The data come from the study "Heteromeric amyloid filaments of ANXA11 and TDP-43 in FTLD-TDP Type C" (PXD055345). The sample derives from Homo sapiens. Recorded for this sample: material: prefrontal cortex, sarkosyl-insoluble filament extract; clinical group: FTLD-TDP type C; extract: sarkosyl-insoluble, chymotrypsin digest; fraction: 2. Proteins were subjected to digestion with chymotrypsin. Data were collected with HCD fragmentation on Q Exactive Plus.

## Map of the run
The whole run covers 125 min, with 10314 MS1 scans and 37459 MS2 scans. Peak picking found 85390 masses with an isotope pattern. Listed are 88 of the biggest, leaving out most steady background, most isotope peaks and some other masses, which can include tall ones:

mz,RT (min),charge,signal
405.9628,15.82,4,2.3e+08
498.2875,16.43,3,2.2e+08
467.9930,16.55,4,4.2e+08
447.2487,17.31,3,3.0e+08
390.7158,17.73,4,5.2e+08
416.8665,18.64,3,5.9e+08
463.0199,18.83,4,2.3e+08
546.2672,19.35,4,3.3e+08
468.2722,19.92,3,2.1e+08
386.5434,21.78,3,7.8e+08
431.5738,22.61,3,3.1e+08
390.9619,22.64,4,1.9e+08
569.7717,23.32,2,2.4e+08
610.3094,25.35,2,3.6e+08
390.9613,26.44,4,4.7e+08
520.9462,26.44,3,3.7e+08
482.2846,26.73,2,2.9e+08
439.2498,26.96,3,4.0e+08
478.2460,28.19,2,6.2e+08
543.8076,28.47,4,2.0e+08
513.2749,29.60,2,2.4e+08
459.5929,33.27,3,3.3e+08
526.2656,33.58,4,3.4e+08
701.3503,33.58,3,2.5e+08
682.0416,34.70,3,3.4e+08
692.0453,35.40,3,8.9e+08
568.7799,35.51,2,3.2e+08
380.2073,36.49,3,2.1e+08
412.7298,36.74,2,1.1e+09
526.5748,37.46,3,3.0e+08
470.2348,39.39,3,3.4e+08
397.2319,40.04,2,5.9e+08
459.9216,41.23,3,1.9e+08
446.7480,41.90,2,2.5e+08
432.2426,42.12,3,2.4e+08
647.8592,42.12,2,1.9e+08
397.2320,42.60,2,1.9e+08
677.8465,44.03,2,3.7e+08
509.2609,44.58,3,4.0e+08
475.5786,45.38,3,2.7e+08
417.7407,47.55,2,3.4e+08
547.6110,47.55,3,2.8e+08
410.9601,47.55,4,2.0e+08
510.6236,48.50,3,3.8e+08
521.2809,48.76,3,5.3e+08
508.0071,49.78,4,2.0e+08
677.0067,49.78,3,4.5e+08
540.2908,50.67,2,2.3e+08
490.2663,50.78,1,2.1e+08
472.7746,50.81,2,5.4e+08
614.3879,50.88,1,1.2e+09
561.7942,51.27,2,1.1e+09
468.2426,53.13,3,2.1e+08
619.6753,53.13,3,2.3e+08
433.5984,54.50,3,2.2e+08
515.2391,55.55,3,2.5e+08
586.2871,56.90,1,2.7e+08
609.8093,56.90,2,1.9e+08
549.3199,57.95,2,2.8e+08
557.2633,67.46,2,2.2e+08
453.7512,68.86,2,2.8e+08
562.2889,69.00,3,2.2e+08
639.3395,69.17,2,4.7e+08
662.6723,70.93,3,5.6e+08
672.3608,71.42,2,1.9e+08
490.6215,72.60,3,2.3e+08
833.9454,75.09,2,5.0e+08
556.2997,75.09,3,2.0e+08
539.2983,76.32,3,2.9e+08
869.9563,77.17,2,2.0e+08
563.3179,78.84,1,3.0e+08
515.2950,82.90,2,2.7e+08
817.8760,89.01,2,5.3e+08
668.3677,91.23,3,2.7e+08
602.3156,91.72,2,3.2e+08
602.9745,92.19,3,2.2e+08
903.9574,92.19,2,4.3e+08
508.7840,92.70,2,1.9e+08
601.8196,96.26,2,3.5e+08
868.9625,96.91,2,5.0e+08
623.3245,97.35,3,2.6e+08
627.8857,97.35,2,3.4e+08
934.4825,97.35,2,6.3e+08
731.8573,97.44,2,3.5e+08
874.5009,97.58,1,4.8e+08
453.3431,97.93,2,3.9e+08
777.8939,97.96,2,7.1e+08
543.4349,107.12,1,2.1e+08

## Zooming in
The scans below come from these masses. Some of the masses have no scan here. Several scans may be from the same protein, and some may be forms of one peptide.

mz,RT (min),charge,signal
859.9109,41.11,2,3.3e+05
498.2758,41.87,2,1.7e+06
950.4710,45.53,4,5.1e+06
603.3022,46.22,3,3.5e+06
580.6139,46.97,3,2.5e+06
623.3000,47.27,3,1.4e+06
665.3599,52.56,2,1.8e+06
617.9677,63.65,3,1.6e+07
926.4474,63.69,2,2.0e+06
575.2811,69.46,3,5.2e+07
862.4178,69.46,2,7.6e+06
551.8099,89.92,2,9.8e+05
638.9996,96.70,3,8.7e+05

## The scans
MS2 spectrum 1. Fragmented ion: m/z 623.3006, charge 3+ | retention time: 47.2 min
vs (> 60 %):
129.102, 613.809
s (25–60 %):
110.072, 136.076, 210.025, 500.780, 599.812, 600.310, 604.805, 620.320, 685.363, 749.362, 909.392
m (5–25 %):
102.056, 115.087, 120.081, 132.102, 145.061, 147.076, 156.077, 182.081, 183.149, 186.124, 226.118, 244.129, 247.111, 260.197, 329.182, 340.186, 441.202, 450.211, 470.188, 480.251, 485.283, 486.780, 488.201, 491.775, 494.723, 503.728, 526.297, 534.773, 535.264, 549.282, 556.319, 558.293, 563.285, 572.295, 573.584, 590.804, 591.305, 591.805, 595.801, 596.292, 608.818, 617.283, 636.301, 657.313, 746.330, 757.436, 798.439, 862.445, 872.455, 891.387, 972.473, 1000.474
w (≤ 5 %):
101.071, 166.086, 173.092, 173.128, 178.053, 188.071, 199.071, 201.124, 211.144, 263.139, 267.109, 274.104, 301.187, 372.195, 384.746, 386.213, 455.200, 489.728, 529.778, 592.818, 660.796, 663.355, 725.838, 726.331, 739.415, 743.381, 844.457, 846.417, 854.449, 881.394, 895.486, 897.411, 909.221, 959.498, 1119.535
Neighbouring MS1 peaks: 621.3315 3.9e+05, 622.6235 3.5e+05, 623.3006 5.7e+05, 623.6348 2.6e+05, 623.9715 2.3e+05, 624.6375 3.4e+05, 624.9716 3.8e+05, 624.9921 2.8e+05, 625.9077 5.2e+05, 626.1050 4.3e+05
Match: SGETAKGDYPLEAVRM(ox)Q
Assignment confidence: 99%
From: Pyruvate kinase PKM (PKM, P14618)
Explained peaks:
imm. Q	101.071
imm. E	102.056
imm. Y	136.076
b2	145.061
y1	147.076
b3	274.104
int TAK	301.187
int PLE	340.186
y3-CH4SO	386.213
y3	450.211
b9(2+)	455.200
y8(2+)	480.251
y4-CH4SO	485.283
b10-H2O(2+)	494.723
b10(2+)	503.728
y4	549.282
y5-CH4SO	556.319
y5	620.320
y6-CH4SO	685.363
b8	746.330
y6	749.362
y7	862.445
a9	881.394
b9-H2O	891.387
b9	909.392
y8	959.498
b11	1119.535

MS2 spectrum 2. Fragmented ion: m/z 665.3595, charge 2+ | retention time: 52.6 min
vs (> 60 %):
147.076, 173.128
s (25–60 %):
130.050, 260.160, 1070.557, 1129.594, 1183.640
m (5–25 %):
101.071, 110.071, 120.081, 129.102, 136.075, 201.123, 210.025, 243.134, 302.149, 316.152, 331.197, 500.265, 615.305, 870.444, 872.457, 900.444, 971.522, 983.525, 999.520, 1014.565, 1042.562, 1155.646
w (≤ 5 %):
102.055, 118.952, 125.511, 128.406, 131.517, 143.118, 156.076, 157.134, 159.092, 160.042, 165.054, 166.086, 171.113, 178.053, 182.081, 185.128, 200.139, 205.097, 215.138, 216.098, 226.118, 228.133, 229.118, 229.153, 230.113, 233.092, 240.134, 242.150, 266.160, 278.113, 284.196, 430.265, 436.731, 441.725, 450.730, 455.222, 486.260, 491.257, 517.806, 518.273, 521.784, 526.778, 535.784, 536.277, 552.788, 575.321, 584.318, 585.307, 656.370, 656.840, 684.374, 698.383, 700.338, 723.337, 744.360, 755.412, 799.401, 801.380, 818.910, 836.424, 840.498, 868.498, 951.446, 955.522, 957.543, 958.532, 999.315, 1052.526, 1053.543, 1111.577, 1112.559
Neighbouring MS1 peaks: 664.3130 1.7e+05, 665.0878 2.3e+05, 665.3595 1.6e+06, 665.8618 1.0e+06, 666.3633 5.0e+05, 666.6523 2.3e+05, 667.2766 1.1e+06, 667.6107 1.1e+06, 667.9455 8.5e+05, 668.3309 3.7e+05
Match: SIDGGGTRGVVALQ
Assignment confidence: 99%
From: Calcium-independent phospholipase A2-gamma (PNPLA8, Q9NP80)
Explained peaks:
imm. Q	101.071
y1-NH3	130.050
int VA-CO	143.118
y1	147.076
int AL-CO	157.134
int VA	171.113
a2	173.128
int AL	185.128
b2	201.123
int GGT	216.098
int ID	229.118
y2-H2O	242.150
y2-NH3	243.134
y2	260.160
int VAL	284.196
b3	316.152
y3	331.197
y4	430.265
b10-H2O(2+)	441.725
b10(2+)	450.730
b11-H2O(2+)	491.257
b11(2+)	500.265
b12-H2O(2+)	526.778
b12(2+)	535.784
precursor-NH3(2+)	656.840
b8	744.360
b9	801.380
a10	872.457
b10	900.444
y10	957.543
a11	971.522
b11	999.520
y11	1014.565
a12	1042.562
b12	1070.557
y12-H2O	1111.577
y12-NH3	1112.559
y12	1129.594
a13	1155.646
b13	1183.640

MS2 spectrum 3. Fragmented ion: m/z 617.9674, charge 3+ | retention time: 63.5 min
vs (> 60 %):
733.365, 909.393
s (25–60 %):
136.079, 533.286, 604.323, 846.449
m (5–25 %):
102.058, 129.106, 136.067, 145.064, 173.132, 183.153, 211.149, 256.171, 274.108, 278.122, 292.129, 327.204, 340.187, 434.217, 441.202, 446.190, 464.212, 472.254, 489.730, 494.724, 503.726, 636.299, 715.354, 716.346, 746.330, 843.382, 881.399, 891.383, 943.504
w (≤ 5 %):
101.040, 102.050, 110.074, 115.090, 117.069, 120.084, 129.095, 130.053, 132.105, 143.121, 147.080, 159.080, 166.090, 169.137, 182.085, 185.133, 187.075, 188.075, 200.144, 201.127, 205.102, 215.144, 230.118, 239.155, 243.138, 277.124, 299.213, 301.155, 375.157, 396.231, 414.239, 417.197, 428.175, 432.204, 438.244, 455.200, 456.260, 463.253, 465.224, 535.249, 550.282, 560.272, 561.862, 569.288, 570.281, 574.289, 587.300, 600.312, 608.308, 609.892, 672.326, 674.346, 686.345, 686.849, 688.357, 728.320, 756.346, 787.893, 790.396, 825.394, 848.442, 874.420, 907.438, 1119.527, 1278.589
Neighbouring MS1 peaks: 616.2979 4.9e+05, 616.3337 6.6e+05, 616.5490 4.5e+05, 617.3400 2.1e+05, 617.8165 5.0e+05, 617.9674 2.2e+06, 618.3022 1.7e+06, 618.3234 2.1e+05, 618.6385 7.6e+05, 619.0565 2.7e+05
Compared with scan 1, the neutral mass is about 16.00 Da lighter. The peaks in common include scan 1's b8, b9, b9(2+), b10(2+) and b11. Shifted by that mass: that scan's y3 to 434.217, y4 to 533.286, y5 to 604.323, y6 to 733.365, y7 to 846.449.
Match: SGETAKGDYPLEAVRMQ
Assignment confidence: 99%
From: Pyruvate kinase PKM (PKM, P14618)
Explained peaks:
int PLE	340.187
b5-H2O	428.175
y3	434.217
b5	446.190
b9(2+)	455.200
y8-H2O(2+)	463.253
int KGDY	464.212
y8(2+)	472.254
b10-H2O(2+)	494.724
b10(2+)	503.726
y4	533.286
b11(2+)	560.272
y5-NH3	587.300
y5	604.323
y6-H2O	715.354
y6-NH3	716.346
b8-H2O	728.320
y6	733.365
b8	746.330
b15(2+)	787.893
y7	846.449
y16-NH3(2+)	874.420
a9	881.399
b9-H2O	891.383
b9	909.393
y8	943.504
b11	1119.527

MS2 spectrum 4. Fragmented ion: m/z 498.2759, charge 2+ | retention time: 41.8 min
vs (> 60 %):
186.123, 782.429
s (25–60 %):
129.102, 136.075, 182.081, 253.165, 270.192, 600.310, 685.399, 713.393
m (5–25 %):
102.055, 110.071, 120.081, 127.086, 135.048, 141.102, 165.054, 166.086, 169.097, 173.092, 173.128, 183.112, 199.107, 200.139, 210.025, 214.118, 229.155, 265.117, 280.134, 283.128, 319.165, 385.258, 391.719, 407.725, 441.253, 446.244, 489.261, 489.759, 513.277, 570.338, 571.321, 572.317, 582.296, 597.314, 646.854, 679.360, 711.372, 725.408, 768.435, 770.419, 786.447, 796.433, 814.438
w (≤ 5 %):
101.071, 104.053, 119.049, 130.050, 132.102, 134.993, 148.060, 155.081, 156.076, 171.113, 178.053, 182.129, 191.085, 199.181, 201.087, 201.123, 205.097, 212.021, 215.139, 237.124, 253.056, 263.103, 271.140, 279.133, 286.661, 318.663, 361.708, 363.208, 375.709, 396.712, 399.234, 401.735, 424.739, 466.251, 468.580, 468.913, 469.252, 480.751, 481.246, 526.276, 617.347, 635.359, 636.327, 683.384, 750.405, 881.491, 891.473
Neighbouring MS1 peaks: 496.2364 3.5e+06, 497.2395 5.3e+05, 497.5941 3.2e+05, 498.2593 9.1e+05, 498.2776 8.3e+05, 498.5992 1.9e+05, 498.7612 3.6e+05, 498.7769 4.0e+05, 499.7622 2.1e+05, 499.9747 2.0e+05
Match: NVGKARGFF
Assignment confidence: 99%
From: Pyruvate kinase PKM (PKM, P14618)
Explained peaks:
imm. F	120.081
y1	166.086
a2	186.123
b2	214.118
b3	271.140
y6(2+)	363.208
y7(2+)	391.719
b4	399.234
y8(2+)	441.253
precursor-NH3(2+)	489.759
y4	526.276
y5	597.314
y6	725.408
y7	782.429
y8	881.491

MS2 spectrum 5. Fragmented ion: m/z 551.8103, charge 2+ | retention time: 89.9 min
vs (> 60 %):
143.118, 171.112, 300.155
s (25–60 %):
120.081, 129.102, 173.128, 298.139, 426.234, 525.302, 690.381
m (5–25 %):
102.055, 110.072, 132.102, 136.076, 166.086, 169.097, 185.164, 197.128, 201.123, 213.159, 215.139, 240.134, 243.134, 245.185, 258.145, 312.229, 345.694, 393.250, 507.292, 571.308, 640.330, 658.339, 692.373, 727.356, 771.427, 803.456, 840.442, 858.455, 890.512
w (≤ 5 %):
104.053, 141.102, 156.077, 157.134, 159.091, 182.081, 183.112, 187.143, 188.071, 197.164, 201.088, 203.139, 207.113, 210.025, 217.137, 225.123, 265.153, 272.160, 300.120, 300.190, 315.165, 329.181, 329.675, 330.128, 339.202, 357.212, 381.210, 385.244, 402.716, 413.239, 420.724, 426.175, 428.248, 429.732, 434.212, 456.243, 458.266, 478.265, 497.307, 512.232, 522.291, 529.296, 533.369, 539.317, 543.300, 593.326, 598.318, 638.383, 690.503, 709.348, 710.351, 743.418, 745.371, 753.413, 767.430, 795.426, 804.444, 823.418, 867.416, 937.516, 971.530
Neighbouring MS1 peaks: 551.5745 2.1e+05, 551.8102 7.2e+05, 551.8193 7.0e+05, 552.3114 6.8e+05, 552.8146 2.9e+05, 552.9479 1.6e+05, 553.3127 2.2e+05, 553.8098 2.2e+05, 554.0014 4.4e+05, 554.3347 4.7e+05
Match: GIEIPAEKVF
Assignment confidence: 99%
From: Pyruvate kinase PKM (PKM, P14618) (or a close relative)
Explained peaks:
imm. E	102.055
imm. F	120.081
int PA-CO	141.102
a2	143.118
y1	166.086
int PA	169.097
b2	171.112
int AE	201.088
int IE-CO	215.139
int IE-H2O	225.123
int EK-H2O	240.134
int IE	243.134
int EK	258.145
y2	265.153
a3	272.160
int PAE	298.139
b3	300.155
int AEK	329.181
int EKV-H2O	339.202
y6(2+)	345.694
int EKV	357.212
a4	385.244
y3	393.250
b4	413.239
int PAEK	426.234
int AEKV	428.248
y4	522.291
int PAEKV	525.302
precursor-NH3(2+)	543.300
y5	593.326
y6	690.381

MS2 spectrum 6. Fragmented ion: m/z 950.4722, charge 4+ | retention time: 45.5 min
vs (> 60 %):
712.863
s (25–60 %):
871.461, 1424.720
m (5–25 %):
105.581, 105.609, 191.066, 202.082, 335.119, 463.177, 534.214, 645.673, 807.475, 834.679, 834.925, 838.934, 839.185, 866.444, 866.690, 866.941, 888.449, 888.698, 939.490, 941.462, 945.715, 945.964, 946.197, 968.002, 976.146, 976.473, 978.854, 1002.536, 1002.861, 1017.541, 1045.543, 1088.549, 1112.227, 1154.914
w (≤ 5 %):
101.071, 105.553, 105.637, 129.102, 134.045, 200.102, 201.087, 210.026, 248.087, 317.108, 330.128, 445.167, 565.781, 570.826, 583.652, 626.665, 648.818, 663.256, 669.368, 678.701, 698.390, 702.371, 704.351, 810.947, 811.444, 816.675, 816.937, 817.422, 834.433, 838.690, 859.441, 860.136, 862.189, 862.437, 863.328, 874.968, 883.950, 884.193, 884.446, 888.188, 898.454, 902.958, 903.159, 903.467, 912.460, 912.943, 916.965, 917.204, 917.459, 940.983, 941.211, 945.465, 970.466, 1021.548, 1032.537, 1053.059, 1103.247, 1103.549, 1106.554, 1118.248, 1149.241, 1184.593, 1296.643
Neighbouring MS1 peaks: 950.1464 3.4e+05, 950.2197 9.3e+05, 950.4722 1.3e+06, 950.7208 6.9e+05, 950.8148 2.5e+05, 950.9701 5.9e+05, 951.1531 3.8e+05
Match: no peptide assigned

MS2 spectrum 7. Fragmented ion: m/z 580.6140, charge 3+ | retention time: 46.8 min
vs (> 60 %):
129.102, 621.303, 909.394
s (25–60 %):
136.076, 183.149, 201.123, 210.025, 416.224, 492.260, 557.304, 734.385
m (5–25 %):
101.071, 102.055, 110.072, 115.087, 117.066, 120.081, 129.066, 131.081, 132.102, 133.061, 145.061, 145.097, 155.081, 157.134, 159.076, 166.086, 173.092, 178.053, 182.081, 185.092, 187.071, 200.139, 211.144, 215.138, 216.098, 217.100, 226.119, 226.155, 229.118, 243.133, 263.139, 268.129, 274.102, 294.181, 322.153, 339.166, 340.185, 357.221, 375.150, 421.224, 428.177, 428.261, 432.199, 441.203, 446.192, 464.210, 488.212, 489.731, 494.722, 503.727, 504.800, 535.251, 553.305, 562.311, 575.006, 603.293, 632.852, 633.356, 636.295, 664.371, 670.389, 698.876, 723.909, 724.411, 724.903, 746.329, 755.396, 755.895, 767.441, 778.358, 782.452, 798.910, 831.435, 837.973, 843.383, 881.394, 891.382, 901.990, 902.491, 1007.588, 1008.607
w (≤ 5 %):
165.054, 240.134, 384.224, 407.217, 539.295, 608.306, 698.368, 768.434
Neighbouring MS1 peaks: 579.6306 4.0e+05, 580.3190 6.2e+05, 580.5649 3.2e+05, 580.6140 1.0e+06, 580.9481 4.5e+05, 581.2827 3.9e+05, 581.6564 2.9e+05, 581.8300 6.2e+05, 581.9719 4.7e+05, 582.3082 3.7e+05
Relative to scan 1, this peptide measures about 128.06 Da lighter. Shared peaks include scan 1's b2, b3, b8, b9 and b10(2+). Shifted by that mass: that scan's y3 to 322.153 (y2 here), y4 to 421.224 (y3 here), y5 to 492.260 (y4 here), y6 to 621.303 (y5 here), y7 to 734.385 (y6 here).
Match: SGETAKGDYPLEAVRM(ox)
Assignment confidence: 99%
From: Pyruvate kinase PKM (PKM, P14618)
Explained peaks:
imm. E	102.055
a2	117.066
imm. Y	136.076
b2	145.061
b3	274.102
y2	322.153
int PLE	340.185
y3-CH4SO	357.221
b4	375.150
y7-CH4SO(2+)	384.224
y7-H2O(2+)	407.217
y7(2+)	416.224
y3	421.224
b5-H2O	428.177
y4-CH4SO	428.261
b5	446.192
y4	492.260
b10-H2O(2+)	494.722
b10(2+)	503.727
y5-CH4SO	557.304
y5-H2O	603.293
y5	621.303
y6-CH4SO	670.389
y6	734.385
b8	746.329
y7-CH4SO	767.441
y7	831.435
a9	881.394
b9-H2O	891.382
b9	909.394

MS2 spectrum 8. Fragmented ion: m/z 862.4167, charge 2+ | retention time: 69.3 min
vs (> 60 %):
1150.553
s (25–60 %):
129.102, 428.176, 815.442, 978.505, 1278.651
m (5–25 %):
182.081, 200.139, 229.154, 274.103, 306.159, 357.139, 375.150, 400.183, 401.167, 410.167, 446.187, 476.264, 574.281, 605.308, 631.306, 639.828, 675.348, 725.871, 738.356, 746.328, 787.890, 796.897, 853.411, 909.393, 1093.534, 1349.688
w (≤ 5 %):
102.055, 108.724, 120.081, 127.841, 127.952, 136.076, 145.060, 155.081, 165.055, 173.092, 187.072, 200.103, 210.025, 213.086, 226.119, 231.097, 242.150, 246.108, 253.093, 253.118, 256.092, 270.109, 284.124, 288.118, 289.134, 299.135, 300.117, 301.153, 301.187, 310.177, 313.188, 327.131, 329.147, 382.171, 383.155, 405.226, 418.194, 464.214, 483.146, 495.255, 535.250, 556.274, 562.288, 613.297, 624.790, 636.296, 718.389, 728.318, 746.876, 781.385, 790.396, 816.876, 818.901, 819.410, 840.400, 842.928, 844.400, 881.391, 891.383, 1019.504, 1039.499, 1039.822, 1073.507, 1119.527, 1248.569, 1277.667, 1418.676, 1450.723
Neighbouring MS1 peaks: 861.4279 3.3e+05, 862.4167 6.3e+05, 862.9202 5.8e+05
Relative to scan 7, the neutral mass is about 16.00 Da lighter. Recurring here: scan 7's b2, b3, b4, b5, b8 and b9. Moved by the same mass: that scan's y2 to 306.159, y3 to 405.226, y4 to 476.264, y5 to 605.308, y6 to 718.389.
Match: SGETAKGDYPLEAVRM
Assignment confidence: 99%
From: Pyruvate kinase PKM (PKM, P14618)
Explained peaks:
imm. E	102.055
imm. Y	136.076
b2	145.060
int TA-H2O	155.081
int TA	173.092
int GE	187.072
int AK	200.139
int ET-H2O	213.086
int ET	231.097
a3	246.108
b3-H2O	256.092
int GET-H2O	270.109
b3	274.103
int GET	288.118
y2-NH3	289.134
int KGD	301.153
int TAK	301.187
y2	306.159
b4-H2O	357.139
b4	375.150
y3	405.226
a5	418.194
b5-H2O	428.176
b5	446.187
int KGDY	464.214
y4	476.264
b6-H2O	556.274
b6	574.281
y5	605.308
b7-H2O	613.297
b12(2+)	624.790
b7	631.306
y11(2+)	639.828
y12(2+)	675.348
y6	718.389
y13(2+)	725.871
b8-H2O	728.318
b8	746.328
y14-H2O(2+)	781.385
b15(2+)	787.890
y14(2+)	790.396
y7	815.442
y15(2+)	818.901
y15(2+) M+1	819.410
precursor-H2O(2+)	853.411
b9-H2O	891.383
b9	909.393
y8	978.505
y9	1093.534
b11	1119.527
y10	1150.553
b12	1248.569
y11	1278.651
y12	1349.688
b14	1418.676
y13	1450.723

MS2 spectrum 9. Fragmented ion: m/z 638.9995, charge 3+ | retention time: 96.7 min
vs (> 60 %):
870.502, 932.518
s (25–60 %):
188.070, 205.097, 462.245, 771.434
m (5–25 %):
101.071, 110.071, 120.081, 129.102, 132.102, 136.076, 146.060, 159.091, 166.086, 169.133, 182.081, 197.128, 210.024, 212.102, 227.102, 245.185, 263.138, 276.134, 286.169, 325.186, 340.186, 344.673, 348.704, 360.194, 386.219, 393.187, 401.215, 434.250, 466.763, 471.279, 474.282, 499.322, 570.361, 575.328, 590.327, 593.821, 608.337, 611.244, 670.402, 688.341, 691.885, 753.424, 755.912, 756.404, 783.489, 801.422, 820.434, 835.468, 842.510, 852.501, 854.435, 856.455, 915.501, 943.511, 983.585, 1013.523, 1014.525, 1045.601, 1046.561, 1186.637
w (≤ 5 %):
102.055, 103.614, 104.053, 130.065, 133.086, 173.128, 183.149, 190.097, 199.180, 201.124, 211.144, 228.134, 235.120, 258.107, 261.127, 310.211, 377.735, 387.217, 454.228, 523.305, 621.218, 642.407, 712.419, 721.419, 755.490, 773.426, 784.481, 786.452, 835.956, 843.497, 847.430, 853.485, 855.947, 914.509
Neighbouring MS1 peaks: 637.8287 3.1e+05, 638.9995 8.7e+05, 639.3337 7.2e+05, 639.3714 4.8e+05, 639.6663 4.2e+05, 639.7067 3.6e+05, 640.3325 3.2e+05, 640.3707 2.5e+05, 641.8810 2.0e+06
Match: RGIFPVLC(cam)KDPVQEAW
Assignment confidence: 99%
From: Pyruvate kinase PKM (PKM, P14618)
Explained peaks:
imm. Q	101.071
imm. E	102.055
imm. F	120.081
imm. W	159.091
y1	205.097
y2	276.134
b5(2+)	286.169
b4	474.282
b10(2+)	593.821
a6	642.407
b6	670.402
b12(2+)	691.885
a7	755.490
b13(2+)	755.912
b7	783.489
b14(2+)	820.434
b15(2+)	855.947
b15(2+) M+1	856.455
b8	943.511
b10	1186.637

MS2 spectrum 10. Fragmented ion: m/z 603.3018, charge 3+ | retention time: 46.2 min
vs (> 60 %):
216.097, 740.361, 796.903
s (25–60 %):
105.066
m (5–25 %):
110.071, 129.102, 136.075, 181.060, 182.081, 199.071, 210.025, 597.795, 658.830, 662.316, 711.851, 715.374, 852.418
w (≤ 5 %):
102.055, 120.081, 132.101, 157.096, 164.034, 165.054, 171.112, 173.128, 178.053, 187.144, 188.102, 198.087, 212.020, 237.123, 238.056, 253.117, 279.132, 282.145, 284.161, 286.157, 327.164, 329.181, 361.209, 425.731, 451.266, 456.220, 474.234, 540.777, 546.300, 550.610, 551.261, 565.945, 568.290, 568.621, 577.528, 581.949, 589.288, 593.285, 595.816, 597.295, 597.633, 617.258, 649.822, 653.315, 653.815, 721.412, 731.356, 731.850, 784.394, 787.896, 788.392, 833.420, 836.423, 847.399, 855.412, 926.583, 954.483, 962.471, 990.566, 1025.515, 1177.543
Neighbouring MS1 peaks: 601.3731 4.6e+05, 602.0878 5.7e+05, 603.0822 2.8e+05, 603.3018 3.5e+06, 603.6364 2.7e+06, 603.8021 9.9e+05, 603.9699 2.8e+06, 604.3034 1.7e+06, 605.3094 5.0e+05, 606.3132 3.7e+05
Match: SQIGVENTEENRRLY
Assignment confidence: 99%
From: Fructose-bisphosphate aldolase C (ALDOC, P09972)
Explained peaks:
imm. E	102.055
int GV-CO	129.102
imm. Y	136.075
int GV	157.096
int IG	171.112
y1	182.081
a2	188.102
b2-H2O	198.087
b2-NH3	199.071
b2	216.097
b3	329.181
y5(2+)	361.209
y6(2+)	425.731
y3	451.266
y8(2+)	540.777
y9-NH3(2+)	589.288
precursor-H2O(3+)	597.295
precursor-H2O(3+) M+1	597.633
y9(2+)	597.795
y10-H2O(2+)	653.315
y10-H2O(2+) M+1	653.815
y10(2+)	662.316
y11(2+)	711.851
y5	721.412
y12-H2O(2+)	731.356
y12-NH3(2+)	731.850
y12(2+)	740.361
y13-H2O(2+)	787.896
y13-NH3(2+)	788.392
y13(2+)	796.903
y6-NH3	833.420
y14-NH3(2+)	852.418
y7-NH3	962.471

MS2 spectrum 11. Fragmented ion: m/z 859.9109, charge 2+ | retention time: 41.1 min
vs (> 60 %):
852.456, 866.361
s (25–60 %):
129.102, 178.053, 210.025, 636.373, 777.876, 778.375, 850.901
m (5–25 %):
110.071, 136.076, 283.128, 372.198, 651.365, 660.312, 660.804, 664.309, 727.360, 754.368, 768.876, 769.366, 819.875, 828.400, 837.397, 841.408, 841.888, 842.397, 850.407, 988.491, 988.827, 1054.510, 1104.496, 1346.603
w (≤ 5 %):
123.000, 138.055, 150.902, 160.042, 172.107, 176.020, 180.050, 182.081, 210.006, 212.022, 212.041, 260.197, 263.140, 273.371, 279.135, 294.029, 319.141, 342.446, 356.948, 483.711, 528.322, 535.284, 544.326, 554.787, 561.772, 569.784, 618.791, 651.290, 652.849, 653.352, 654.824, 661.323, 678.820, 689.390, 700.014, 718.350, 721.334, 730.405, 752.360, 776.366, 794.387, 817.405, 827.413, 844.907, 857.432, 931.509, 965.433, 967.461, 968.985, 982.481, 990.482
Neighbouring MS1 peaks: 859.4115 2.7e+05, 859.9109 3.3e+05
Match: GTGRYESDVRNTVTY selected as M+1
Assignment confidence: 90%
From: Calcium-independent phospholipase A2-gamma (PNPLA8, Q9NP80)
Explained peaks:
imm. Y	136.076
y1	182.081
y2	283.128
b4	372.198
b12-NH3(2+)	660.312
b6	664.309
b13(2+)	718.350
b14(2+)	768.876
precursor-H2O(2+)	850.407
precursor-NH3(2+)	850.901
y7	852.456
b8	866.361
b9	965.433
y9	1054.510
b10-NH3	1104.496
y11	1346.603

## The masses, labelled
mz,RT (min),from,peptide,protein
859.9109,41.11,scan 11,GTGRYESDVRNTVTY selected as M+1,PNPLA8
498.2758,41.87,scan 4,NVGKARGFF,PKM
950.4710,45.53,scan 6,unassigned,-
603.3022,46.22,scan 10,SQIGVENTEENRRLY,ALDOC
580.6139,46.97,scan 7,SGETAKGDYPLEAVRM(ox),PKM
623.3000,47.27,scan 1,SGETAKGDYPLEAVRM(ox)Q,PKM
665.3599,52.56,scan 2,SIDGGGTRGVVALQ,PNPLA8
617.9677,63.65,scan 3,SGETAKGDYPLEAVRMQ,PKM
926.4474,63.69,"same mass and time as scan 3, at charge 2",SGETAKGDYPLEAVRMQ,PKM
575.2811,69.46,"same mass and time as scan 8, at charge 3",SGETAKGDYPLEAVRM,PKM
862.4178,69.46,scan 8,SGETAKGDYPLEAVRM,PKM
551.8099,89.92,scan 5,GIEIPAEKVF,PKM (or a close relative)
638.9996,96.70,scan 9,RGIFPVLC(cam)KDPVQEAW,PKM

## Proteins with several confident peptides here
- Scans 1, 3, 4, 5, 7, 8 and 9: 5 peptides of Pyruvate kinase PKM (PKM, P14618). These scans cover residues 298-307, 362-378, 467-482 and 495-503 of its 531 residues. 1 of the peptides could also come from a close relative.
- Scans 2 and 11: 2 peptides of Calcium-independent phospholipase A2-gamma (PNPLA8, Q9NP80). These scans cover residues 446-459 and 659-673 of its 782 residues.